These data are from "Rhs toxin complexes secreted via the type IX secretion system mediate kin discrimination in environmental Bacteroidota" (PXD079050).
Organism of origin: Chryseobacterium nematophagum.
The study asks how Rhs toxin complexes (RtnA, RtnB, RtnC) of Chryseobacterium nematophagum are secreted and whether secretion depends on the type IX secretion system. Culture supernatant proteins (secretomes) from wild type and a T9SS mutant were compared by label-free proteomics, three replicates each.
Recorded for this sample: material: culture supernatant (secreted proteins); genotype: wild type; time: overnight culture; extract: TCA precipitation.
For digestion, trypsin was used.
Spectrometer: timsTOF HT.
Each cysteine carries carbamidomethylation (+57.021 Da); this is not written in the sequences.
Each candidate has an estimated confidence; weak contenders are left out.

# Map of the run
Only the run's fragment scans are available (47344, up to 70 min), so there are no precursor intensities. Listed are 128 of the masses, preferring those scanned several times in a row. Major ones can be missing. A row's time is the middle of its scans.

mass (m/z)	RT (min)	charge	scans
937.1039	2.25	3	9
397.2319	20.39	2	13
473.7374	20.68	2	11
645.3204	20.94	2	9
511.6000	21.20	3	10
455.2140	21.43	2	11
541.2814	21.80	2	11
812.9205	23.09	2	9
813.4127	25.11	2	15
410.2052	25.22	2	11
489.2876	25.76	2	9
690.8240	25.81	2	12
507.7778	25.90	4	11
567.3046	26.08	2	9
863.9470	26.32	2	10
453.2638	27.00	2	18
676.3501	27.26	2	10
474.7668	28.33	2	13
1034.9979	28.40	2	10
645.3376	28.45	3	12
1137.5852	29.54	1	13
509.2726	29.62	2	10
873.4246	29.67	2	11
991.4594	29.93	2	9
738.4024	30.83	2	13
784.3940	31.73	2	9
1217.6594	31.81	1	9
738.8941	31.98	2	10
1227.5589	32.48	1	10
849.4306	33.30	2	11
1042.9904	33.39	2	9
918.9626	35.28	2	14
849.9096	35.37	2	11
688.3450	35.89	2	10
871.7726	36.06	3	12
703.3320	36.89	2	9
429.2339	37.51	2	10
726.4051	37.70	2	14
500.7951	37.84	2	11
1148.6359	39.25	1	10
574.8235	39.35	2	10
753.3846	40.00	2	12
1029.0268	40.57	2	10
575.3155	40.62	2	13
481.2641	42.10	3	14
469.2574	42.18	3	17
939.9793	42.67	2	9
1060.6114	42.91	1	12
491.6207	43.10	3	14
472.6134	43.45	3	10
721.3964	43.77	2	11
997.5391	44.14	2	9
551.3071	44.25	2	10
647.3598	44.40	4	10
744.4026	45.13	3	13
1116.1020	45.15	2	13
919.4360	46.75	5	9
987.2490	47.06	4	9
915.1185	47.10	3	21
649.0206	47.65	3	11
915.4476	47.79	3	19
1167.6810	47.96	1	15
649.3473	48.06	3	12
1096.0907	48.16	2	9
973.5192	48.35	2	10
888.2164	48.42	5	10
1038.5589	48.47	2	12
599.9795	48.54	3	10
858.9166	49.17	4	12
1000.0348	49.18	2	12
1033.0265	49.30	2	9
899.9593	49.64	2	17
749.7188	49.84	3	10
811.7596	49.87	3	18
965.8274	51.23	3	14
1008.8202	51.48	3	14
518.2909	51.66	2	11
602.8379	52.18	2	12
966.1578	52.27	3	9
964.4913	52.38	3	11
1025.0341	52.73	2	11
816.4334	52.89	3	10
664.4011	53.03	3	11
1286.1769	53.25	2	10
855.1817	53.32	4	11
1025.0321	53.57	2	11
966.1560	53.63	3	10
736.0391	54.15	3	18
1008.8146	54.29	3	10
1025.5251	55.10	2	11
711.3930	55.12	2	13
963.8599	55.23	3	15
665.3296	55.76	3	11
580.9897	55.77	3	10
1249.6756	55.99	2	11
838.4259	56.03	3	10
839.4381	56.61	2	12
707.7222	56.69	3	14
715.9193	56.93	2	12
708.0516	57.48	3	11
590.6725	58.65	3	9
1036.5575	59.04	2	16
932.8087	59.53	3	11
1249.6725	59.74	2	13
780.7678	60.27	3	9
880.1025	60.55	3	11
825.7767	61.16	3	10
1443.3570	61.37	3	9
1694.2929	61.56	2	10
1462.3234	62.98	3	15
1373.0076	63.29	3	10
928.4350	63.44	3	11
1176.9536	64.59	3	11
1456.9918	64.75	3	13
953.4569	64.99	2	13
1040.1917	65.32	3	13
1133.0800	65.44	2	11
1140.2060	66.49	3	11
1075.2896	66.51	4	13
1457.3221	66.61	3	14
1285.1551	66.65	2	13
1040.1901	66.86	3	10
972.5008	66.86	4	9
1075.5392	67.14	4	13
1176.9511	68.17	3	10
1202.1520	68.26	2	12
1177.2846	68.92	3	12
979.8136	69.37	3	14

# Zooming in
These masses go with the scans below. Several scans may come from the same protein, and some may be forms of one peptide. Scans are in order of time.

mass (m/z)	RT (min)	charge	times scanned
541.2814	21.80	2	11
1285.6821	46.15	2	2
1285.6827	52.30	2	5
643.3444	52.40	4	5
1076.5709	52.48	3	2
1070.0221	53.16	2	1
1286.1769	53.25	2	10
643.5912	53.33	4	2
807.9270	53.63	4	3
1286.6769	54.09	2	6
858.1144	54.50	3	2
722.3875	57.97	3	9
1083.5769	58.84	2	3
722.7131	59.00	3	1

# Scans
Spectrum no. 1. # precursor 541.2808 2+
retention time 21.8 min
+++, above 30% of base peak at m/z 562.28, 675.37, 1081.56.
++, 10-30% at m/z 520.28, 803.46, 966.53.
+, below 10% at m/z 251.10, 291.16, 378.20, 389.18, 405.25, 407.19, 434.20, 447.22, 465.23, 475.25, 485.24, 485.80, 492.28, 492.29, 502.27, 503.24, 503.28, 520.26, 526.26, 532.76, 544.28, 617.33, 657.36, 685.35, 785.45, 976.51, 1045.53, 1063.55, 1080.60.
Peak identities: 562.28 = y6, 675.37 = y7, 1081.56 = precursor, 803.46 = y8, 520.28 = b4, 966.53 = y9, 465.23 = y5, 251.10 = a2, 502.27 = b4-H2O, 544.28 = y6-H2O, 657.36 = y7-H2O, 291.16 = y3, 405.25 = int YKL, 407.19 = b3, 378.20 = y4, 492.28 = a4, 389.18 = b3-H2O, 785.45 = y8-H2O, 503.24 = b4-NH3, 447.22 = y5-H2O, 617.33 = b5, 532.76 = precursor-NH3^2, 475.25 = y9-NH3^2
Peptide: DYKLPSSSGK
Assignment confidence: near certain, 99%

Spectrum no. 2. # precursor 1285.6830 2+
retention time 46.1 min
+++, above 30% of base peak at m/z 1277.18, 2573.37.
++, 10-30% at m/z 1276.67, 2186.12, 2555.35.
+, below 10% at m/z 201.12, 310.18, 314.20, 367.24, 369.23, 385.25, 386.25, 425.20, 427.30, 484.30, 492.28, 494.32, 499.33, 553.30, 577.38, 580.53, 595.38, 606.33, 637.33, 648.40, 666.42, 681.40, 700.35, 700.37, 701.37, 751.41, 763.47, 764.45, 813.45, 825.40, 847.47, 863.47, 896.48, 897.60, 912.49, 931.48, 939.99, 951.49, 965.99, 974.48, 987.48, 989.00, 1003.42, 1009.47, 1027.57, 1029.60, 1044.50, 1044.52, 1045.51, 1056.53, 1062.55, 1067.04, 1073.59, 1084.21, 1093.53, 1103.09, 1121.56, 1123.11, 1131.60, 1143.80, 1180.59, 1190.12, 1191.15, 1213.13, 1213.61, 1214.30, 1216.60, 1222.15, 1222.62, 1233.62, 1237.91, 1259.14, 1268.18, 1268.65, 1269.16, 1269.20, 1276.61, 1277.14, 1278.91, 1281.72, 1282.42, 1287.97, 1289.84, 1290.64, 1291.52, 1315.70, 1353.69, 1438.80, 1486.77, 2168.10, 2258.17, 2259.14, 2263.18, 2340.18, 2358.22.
Peak identities: 1277.18 = precursor-NH3^2, 2186.12 = y19, 1276.67 = precursor-H2O^2, 2168.10 = y19-H2O, 700.37 = y5, 595.38 = b6, 2358.22 = y21, 1027.57 = y8, 2340.18 = y21-H2O, 425.20 = y3, 1073.59 = b20^2, 666.42 = b7, 553.30 = y4, 310.18 = y2, 813.45 = y6, 648.40 = b7-H2O, 1353.69 = y11-H2O, 314.20 = b3, 577.38 = b6-H2O, 896.48 = y7-H2O
Peptide: LVTAPLANGTFNTQDLTLFKDYK
Assignment confidence: near certain, 99%

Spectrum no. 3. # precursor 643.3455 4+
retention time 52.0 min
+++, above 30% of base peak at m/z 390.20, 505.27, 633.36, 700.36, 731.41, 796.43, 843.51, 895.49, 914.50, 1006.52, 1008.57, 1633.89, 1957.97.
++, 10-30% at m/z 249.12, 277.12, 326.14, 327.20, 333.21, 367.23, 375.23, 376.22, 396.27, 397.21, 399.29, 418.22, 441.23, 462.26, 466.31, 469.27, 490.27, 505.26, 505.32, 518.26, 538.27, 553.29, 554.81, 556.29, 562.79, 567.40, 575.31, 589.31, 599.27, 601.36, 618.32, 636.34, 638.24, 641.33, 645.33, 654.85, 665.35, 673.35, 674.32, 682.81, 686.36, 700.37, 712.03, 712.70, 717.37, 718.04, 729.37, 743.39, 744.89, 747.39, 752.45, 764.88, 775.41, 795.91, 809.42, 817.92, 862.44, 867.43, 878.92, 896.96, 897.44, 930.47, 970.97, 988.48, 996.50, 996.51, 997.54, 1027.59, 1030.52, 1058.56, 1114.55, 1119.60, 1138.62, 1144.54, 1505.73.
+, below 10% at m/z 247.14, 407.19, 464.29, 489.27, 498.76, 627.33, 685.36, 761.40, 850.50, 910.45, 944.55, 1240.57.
The same neutral mass as scan 2, in a different charge state, but 6 min later. The peaks in common include scan 2's y4, y5 and y8.
Peak identities: 796.43 = y6-NH3, 914.50 = y7, 1957.97 = y17-H2O, 1027.59 = y8, 743.39 = y12^2, 867.43 = y14^2, 553.29 = y4, 686.36 = y11^2, 367.23 = b4-H2O, 729.37 = y19^3, 988.48 = y17^2, 700.37 = y5, 627.33 = y10-NH3^2, 464.29 = b5-H2O, 407.19 = y3-H2O
Peptide: LVTAPLANGTFNTQDLTLFKDYK
Assignment confidence: very likely, 90%

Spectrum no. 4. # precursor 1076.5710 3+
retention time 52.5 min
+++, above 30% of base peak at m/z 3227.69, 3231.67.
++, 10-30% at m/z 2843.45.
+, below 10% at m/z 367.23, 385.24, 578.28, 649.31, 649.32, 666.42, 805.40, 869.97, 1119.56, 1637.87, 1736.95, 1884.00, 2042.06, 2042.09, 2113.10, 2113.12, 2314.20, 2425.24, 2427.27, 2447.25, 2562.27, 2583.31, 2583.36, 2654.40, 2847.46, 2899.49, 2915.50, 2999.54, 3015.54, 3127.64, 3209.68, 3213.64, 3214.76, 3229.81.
Peak identities: 3227.69 = precursor, 2843.45 = y26, 2562.27 = y23, 3015.54 = y28, 2447.25 = y22, 666.42 = b7, 385.24 = b4, 367.23 = b4-H2O, 2425.24 = b22
Peptide: LVTAPLAN[+0.9840]GTFNTQDLTLFKDYKLPSSSGK
Assignment confidence: toss-up, 50%

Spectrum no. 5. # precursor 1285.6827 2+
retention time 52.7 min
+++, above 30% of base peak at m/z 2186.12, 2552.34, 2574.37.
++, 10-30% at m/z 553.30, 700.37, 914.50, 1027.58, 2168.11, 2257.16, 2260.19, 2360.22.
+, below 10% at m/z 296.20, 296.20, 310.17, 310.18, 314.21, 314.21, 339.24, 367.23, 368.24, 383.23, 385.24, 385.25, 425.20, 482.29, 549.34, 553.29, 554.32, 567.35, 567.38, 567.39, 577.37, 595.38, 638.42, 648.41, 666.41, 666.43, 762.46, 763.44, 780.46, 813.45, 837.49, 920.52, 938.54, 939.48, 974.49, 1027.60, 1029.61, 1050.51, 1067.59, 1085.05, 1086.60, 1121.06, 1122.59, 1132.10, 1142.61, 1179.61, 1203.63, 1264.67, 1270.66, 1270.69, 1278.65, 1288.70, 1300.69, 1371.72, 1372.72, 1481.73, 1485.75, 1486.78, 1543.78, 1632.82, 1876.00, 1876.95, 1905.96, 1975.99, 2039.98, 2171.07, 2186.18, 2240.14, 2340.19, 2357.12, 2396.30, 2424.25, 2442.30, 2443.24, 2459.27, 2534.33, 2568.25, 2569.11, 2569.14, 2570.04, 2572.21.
The same precursor as scan 2, but 7 min later. The peaks in common include that scan's b7, y2, y3, y4, y5, y6, y8 and y19.
Peak identities: 2186.12 = y19, 2257.16 = y20, 700.37 = y5, 1027.58 = y8, 553.30 = y4, 2168.11 = y19-H2O, 914.50 = y7, 813.45 = y6, 1179.61 = y21^2, 780.46 = b8, 425.20 = y3, 595.38 = b6, 648.41 = b7-H2O, 2424.25 = b22, 367.23 = b4-H2O, 2340.19 = y21-H2O, 310.17 = y2, 938.54 = b10, 666.41 = b7, 1975.99 = y17, 314.21 = b3, 1085.05 = y19-NH3^2, 577.37 = b6-H2O, 1142.61 = y9, 1543.78 = b15, 2240.14 = y20-NH3, 763.44 = b8-NH3, 1270.66 = y10, 1485.75 = y12, 920.52 = b10-H2O, 296.20 = b3-H2O, 385.24 = b4, 1122.59 = b21-NH3^2, 1300.69 = b13, 1203.63 = b22-H2O^2, 1067.59 = b11-H2O, 383.23 = int TAPL, 482.29 = b5, 638.42 = a7, 762.46 = b8-H2O, 837.49 = b9, 1632.82 = y13, 567.39 = a6, 1372.72 = y11+i, 1371.72 = y11
Peptide: LVTAPLANGTFNTQDLTLFKDYK
Assignment confidence: near certain, 99%

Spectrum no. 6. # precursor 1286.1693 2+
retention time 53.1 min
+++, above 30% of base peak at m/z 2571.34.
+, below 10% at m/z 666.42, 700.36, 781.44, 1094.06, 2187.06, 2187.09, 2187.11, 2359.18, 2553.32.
Relative to scan 2, the neutral mass is about 0.97 Da heavier. The peaks in common include that scan's b7 and y5. Moved by the same mass: scan 2's y19 to 2187.09, y21 to 2359.18.
Peak identities: 2571.34 = precursor, 2187.09 = y19, 2359.18 = y21, 700.36 = y5, 666.42 = b7, 1094.06 = y19^2, 781.44 = b8
Peptide: LVTAPLAN[+0.9840]GTFNTQDLTLFKDYK
Assignment confidence: toss-up, 55%

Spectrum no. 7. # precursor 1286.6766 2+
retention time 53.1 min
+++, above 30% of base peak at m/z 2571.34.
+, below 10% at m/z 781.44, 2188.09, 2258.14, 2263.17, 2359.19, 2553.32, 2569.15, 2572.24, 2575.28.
Peak identities: 2571.34 = precursor, 781.44 = b8, 2359.19 = y21, 2258.14 = y20
Peptide: LVTAPLAN[+0.9840]GTFNTQDLTLFKDYK via the M+1 peak
Assignment confidence: toss-up, 55%

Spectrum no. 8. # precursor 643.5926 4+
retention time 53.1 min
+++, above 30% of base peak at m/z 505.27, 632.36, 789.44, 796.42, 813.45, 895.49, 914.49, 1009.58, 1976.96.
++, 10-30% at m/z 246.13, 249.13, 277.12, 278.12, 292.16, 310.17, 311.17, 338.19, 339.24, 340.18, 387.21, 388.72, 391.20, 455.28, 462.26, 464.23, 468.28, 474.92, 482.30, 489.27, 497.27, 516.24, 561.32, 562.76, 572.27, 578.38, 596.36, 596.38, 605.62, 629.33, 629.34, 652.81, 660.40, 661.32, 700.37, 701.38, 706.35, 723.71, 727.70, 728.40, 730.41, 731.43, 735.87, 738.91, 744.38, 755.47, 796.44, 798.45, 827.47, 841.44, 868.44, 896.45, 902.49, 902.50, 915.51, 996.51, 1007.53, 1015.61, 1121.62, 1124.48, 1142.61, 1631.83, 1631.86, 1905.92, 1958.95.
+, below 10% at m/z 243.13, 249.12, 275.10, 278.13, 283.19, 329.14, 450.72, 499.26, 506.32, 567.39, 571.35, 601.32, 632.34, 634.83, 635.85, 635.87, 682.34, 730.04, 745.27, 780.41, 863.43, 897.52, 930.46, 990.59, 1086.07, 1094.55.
Peak identities: 796.42 = y6-NH3, 1009.58 = y8-H2O, 1976.96 = y17, 813.45 = y6, 914.49 = y7, 1958.95 = y17-H2O, 292.16 = y2-H2O, 1905.92 = y16, 482.30 = b5, 1142.61 = y9, 310.17 = y2, 700.37 = y5, 635.85 = y10^2, 682.34 = y5-H2O
Peptide: LVTAPLAN[+0.9840]GTFNTQDLTLFKDYK
Assignment confidence: toss-up, 45%
Other contenders: LVTAPLANGTFN[+0.9840]TQDLTLFKDYK (long shot, 25%); LVTAPLANGTFNTQ[+0.9840]DLTLFKDYK (long shot, 10%); LVTAPLANGTFNTQDLTLFKDYK via the M+1 peak (long shot, 5%)

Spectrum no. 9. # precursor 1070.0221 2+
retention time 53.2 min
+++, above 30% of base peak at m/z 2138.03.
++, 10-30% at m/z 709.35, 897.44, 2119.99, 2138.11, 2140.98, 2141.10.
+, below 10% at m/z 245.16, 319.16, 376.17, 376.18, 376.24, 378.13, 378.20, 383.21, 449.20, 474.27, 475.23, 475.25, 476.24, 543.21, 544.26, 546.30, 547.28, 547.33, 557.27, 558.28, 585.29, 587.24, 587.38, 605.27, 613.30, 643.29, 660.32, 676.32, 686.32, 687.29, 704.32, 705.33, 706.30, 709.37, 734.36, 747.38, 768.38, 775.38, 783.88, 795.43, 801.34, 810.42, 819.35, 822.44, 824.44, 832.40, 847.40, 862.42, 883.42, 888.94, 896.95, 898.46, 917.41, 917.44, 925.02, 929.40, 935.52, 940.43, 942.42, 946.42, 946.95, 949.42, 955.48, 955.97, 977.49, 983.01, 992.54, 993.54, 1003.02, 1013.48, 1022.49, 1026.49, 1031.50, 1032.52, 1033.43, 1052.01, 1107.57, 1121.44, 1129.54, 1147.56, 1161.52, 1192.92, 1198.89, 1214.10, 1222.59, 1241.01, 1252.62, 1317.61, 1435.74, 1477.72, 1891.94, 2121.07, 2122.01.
Peak identities: 709.35 = y7, 376.18 = b3, 475.25 = y5, 822.44 = y8, 955.97 = y18^2, 686.32 = b6-H2O, 1222.59 = y12, 1107.57 = y11, 917.44 = b8, 687.29 = b6-NH3, 1317.61 = b12, 704.32 = b6, 801.34 = b7-NH3, 546.30 = y6, 319.16 = y3, 946.95 = y18-H2O^2, 993.54 = y10+i, 587.24 = b5-H2O, 935.52 = y9, 992.54 = y10
Peptide: VEFNDVNVDN[+0.9840]GILYAVGGDK
Assignment confidence: near certain, 98%

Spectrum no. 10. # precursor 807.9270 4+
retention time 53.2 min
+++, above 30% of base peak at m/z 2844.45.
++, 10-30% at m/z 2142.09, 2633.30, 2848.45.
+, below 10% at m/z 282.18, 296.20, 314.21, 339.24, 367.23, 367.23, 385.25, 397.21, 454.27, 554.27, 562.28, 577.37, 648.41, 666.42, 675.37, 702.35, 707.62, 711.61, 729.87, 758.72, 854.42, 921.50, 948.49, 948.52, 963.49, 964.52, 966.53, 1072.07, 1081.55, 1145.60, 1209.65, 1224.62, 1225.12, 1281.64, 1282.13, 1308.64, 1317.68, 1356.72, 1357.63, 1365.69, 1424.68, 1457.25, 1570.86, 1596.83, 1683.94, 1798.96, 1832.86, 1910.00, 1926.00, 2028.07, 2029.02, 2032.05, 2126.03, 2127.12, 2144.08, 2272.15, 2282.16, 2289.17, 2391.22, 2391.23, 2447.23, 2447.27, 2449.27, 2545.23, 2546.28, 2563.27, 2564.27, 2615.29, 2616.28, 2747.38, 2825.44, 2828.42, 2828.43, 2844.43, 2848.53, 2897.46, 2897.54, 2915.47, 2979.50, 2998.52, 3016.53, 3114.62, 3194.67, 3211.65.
Relative to scan 2, the neutral mass is about 658.33 Da heavier. Shared peaks include scan 2's b3 and b7. Moved by the same mass: that scan's y19 to 2844.43 (y26 here), y21 to 3016.53 (y28 here).
Peak identities: 2564.27 = y23+i, 2915.47 = y27, 562.28 = y6, 2616.28 = y24-H2O, 2747.38 = y25, 1798.96 = y16, 1570.86 = y14, 314.21 = b3, 1282.13 = y23^2, 2563.27 = y23, 3016.53 = y28, 966.53 = y9, 2391.22 = y21, 1683.94 = y15, 2545.23 = y23-H2O, 1356.72 = y12, 675.37 = y7, 397.21 = int PLAN[+0.9840], 2029.02 = y18, 367.23 = b4-H2O, 1209.65 = y11, 964.52 = y17^2, 1225.12 = y22^2+i, 296.20 = b3-H2O, 1317.68 = y24^2, 385.25 = b4, 666.42 = b7, 2897.46 = y27-H2O, 2272.15 = y20-H2O, 1081.55 = y10, 2998.52 = y28-H2O, 2126.03 = y19-NH3, 339.24 = int KLP, 648.41 = b7-H2O, 1308.64 = y24-H2O^2, 921.50 = b10-H2O, 1365.69 = y25-NH3^2, 1145.60 = y20^2, 1224.62 = y22^2, 1910.00 = y17-H2O, 948.52 = y9-H2O, 577.37 = b6-H2O, 2844.43 = y26
Peptide: LVTAPLAN[+0.9840]GTFNTQ[+0.9840]DLTLFKDYKLPSSSGK
Assignment confidence: toss-up, 50%
Other contenders: LVTAPLAN[+0.9840]GTFN[+0.9840]TQDLTLFKDYKLPSSSGK (toss-up, 40%)

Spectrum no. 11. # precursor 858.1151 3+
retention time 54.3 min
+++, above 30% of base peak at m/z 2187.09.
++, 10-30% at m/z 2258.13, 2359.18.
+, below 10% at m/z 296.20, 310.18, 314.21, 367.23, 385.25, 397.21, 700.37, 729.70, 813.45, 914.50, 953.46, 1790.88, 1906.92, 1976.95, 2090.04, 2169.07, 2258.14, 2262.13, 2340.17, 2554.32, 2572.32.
Peak identities: 2187.09 = y19, 2359.18 = y21, 1976.95 = y17, 2169.07 = y19-H2O, 367.23 = b4-H2O, 314.21 = b3, 1790.88 = y15, 953.46 = y16^2, 2090.04 = y18, 296.20 = b3-H2O, 2258.14 = y20, 385.25 = b4, 2262.13 = b21, 914.50 = y7, 310.18 = y2, 397.21 = int PLAN[+0.9840], 700.37 = y5, 813.45 = y6
Peptide: LVTAPLAN[+0.9840]GTFNTQDLTLFKDYK via the M+1 peak
Assignment confidence: very likely, 90%

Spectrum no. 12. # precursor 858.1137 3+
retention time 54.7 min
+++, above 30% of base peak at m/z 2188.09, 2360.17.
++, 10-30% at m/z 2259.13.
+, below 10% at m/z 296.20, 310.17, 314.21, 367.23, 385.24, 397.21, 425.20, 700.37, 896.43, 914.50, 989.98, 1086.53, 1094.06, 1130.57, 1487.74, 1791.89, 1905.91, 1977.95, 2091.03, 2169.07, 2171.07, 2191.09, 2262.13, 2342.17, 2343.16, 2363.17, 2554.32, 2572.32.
Relative to scan 2, this peptide measures about 1.97 Da heavier. The peaks in common include that scan's b3, y2, y3 and y5. Shifted by that mass: scan 2's y19 to 2188.09, y21 to 2360.17.
Peak identities: 2188.09 = y19, 2360.17 = y21, 2259.13 = y20, 1977.95 = y17, 2091.03 = y18, 367.23 = b4-H2O, 700.37 = y5, 296.20 = b3-H2O, 2343.16 = y21-NH3, 1791.89 = y15, 385.24 = b4, 314.21 = b3, 310.17 = y2, 397.21 = int PLAN[+0.9840], 914.50 = y7, 425.20 = y3, 2171.07 = y19-NH3, 2342.17 = y21-H2O, 2572.32 = precursor, 896.43 = y15^2
Peptide: LVTAPLAN[+0.9840]GTFNTQ[+0.9840]DLTLFKDYK
Assignment confidence: toss-up, 50%
Other contenders: LVTAPLAN[+0.9840]GTFN[+0.9840]TQDLTLFKDYK (long shot, 35%)

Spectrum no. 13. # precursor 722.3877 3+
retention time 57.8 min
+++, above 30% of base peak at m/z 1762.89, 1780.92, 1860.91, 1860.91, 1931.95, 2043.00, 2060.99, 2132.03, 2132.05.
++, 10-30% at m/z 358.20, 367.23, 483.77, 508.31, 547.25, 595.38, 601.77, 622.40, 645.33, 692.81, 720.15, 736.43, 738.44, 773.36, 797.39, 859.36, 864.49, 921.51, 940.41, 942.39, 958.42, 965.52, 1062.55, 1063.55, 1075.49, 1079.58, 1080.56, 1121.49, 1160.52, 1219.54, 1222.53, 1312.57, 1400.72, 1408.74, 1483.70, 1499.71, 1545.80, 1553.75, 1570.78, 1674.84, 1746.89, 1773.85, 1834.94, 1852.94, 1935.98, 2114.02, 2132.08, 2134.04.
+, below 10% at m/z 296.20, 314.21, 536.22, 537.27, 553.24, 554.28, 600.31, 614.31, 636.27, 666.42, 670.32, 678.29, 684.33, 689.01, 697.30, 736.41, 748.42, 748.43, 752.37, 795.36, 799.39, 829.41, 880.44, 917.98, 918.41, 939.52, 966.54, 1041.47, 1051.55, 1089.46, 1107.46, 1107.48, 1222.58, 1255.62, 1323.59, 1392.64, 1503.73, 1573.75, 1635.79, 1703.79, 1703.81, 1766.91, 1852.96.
Against scan 5, the neutral mass is about 405.21 Da lighter. Recurring here: scan 5's b3, b6 and b7. Shifted by that mass: scan 5's y17 to 1570.78 (y14 here), y19 to 1780.92 (y16 here).
Peak identities: 1762.89 = y16-H2O, 1780.92 = y16, 965.52 = y8, 736.43 = y6, 1079.58 = y9, 864.49 = y7, 367.23 = b4-H2O, 1834.94 = y17-NH3, 1570.78 = y14, 508.31 = y4, 1063.55 = y9-NH3+i, 921.51 = b10-H2O, 1062.55 = y9-NH3, 1935.98 = y18-NH3, 1553.75 = y14-NH3, 595.38 = b6, 1499.71 = y13, 684.33 = y12-NH3^2, 314.21 = b3, 939.52 = b10, 917.98 = y17-NH3^2, 666.42 = b7, 296.20 = b3-H2O
Peptide: LVTAPLAN[+0.9840]GTFNTQDLTLFK
Assignment confidence: very likely, 90%
Other contenders: LVTAPLANGTFN[+0.9840]TQDLTLFK (long shot, 10%)

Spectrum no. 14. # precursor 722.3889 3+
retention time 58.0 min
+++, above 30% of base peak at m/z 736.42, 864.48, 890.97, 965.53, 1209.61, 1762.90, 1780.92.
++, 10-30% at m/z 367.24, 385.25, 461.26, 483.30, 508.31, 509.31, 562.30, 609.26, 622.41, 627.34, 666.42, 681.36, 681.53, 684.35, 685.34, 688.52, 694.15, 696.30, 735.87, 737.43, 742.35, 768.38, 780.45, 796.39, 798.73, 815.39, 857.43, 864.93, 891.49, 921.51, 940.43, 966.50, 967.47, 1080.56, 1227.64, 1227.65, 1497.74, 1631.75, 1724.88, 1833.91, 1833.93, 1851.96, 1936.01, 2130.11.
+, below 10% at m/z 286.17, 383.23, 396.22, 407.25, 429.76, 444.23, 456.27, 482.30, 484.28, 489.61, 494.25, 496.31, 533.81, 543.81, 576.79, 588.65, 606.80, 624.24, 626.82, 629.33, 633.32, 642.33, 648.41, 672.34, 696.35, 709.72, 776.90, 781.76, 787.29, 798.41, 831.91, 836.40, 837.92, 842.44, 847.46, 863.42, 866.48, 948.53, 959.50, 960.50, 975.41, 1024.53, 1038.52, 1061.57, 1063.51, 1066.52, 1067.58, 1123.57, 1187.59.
The same precursor as scan 13 and at about the same time. A modification may sit on another residue here, which would move the fragments between the two sites. The peaks in common include scan 13's b7, y4, y7, y8 and y16.
Peak identities: 1780.92 = y16, 1762.90 = y16-H2O, 864.48 = y7, 1209.61 = y10-H2O, 965.53 = y8, 890.97 = y16^2, 666.42 = b7, 1080.56 = y9, 1851.96 = y17, 1227.64 = y10, 921.51 = b10-NH3, 684.35 = y12-H2O^2, 1833.93 = y17-H2O, 508.31 = y4, 385.25 = b4, 367.24 = b4-H2O, 482.30 = b5, 847.46 = y7-NH3, 383.23 = int TAPL, 648.41 = b7-H2O, 842.44 = y15^2
Peptide: LVTAPLANGTFN[+0.9840]TQDLTLFK
Assignment confidence: very likely, 90%
Other contenders: LVTAPLAN[+0.9840]GTFNTQDLTLFK (long shot, 10%)

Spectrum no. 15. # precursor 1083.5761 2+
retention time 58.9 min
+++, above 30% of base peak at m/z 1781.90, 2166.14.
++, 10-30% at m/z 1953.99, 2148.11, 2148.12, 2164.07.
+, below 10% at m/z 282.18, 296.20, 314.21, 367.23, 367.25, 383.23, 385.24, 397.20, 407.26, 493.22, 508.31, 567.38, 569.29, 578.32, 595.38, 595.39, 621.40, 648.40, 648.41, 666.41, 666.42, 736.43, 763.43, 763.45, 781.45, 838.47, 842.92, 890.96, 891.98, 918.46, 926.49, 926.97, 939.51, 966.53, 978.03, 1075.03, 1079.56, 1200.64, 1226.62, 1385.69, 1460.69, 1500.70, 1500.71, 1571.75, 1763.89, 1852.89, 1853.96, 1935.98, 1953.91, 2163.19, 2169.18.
Relative to scan 14, the neutral mass is about 0.99 Da heavier. The peaks in common include scan 14's b4, b7 and y4. Shifted by that mass, divided by the ion's charge: that scan's y8 to 966.53, y15^2 to 842.92, y16 to 1781.90.
Peak identities: 2166.14 = precursor, 1781.90 = y16, 1953.99 = y18, 367.23 = b4-H2O, 1385.69 = y12, 385.24 = b4, 926.97 = y17^2, 508.31 = y4, 781.45 = b8, 939.51 = b10, 1935.98 = y18-H2O, 666.42 = b7, 595.39 = b6, 648.40 = b7-H2O, 1763.89 = y16-H2O, 621.40 = y5, 838.47 = b9, 736.43 = y6, 296.20 = b3-H2O, 918.46 = y17-NH3^2, 314.21 = b3, 842.92 = y15^2, 966.53 = y8, 1500.71 = y13, 1571.75 = y14, 407.26 = y3, 1200.64 = b12, 282.18 = int APL, 763.43 = b8-H2O
Peptide: LVTAPLAN[+0.9840]GTFNTQ[+0.9840]DLTLFK
Assignment confidence: very likely, 95%
Other contenders: LVTAPLAN[+0.9840]GTFN[+0.9840]TQDLTLFK (long shot, 5%)

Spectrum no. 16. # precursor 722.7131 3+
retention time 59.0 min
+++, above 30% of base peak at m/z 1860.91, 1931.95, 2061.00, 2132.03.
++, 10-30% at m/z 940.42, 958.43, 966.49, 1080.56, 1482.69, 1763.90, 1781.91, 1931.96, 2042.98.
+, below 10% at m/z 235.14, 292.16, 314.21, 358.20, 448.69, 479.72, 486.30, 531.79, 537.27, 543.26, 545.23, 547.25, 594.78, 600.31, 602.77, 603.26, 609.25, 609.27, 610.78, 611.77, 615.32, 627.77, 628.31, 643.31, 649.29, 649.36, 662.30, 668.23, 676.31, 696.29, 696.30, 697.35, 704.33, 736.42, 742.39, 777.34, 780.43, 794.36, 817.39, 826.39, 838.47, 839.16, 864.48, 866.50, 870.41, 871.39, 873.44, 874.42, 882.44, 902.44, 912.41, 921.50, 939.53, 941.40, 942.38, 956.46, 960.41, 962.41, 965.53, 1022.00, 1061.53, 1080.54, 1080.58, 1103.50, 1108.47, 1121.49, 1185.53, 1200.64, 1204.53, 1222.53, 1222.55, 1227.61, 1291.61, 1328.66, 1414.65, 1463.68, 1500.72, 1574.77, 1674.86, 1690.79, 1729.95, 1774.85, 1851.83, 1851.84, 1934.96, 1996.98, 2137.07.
The same neutral mass as scan 15, at another charge and at about the same time. A modification may sit on another residue here, which would move the fragments between the two sites. Recurring here: scan 15's b3, b9, b10, y6, y13 and y16.
Peak identities: 1781.91 = y16, 1763.90 = y16-H2O, 1080.56 = y9, 1482.69 = y13-H2O, 736.42 = y6, 864.48 = y7, 965.53 = y8, 882.44 = y16-H2O^2, 921.50 = b10-H2O, 1500.72 = y13, 314.21 = b3, 1328.66 = y11, 838.47 = b9, 1227.61 = y10, 531.79 = y9-H2O^2, 939.53 = b10
Peptide: LVTAPLAN[+0.9840]GTFN[+0.9840]TQDLTLFK
Assignment confidence: very likely, 90%

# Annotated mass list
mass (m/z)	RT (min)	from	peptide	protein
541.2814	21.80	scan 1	DYKLPSSSGK	Uncharacterized protein (A0A3M7LFH3)
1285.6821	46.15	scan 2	LVTAPLANGTFNTQDLTLFKDYK	Uncharacterized protein (A0A3M7LFH3)
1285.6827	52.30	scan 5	LVTAPLANGTFNTQDLTLFKDYK	Uncharacterized protein (A0A3M7LFH3)
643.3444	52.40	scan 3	LVTAPLANGTFNTQDLTLFKDYK	Uncharacterized protein (A0A3M7LFH3)
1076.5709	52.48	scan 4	LVTAPLAN[+0.9840]GTFNTQDLTLFKDYKLPSSSGK (only a guess)	Uncharacterized protein (A0A3M7LFH3), if the peptide is right
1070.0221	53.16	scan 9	VEFNDVNVDN[+0.9840]GILYAVGGDK	Uncharacterized protein (A0A3M7LFH3)
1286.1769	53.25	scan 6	LVTAPLAN[+0.9840]GTFNTQDLTLFKDYK (uncertain)	Uncharacterized protein (A0A3M7LFH3), if the peptide is right
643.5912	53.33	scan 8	LVTAPLAN[+0.9840]GTFNTQDLTLFKDYK (modification uncertain)	Uncharacterized protein (A0A3M7LFH3)
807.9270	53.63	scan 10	LVTAPLAN[+0.9840]GTFNTQ[+0.9840]DLTLFKDYKLPSSSGK (site uncertain)	Uncharacterized protein (A0A3M7LFH3)
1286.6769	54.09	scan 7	LVTAPLAN[+0.9840]GTFNTQDLTLFKDYK via the M+1 peak (uncertain)	Uncharacterized protein (A0A3M7LFH3), if the peptide is right
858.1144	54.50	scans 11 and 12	LVTAPLAN[+0.9840]GTFNTQDLTLFKDYK via the M+1 peak	Uncharacterized protein (A0A3M7LFH3)
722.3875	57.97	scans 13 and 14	LVTAPLAN[+0.9840]GTFNTQDLTLFK (site uncertain)	Uncharacterized protein (A0A3M7LFH3)
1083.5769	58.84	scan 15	LVTAPLAN[+0.9840]GTFNTQ[+0.9840]DLTLFK (site uncertain)	Uncharacterized protein (A0A3M7LFH3)
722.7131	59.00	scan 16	LVTAPLAN[+0.9840]GTFN[+0.9840]TQDLTLFK	Uncharacterized protein (A0A3M7LFH3)

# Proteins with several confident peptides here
- Scans 1, 2, 3, 5, 8, 9, 10, 11, 12, 13, 14, 15 and 16: 5 peptides of Uncharacterized protein (D1632_05035, A0A3M7LFH3). These scans cover residues 474-493 and 498-527 of its 733 residues. Scans 4, 6 and 7 may belong here too.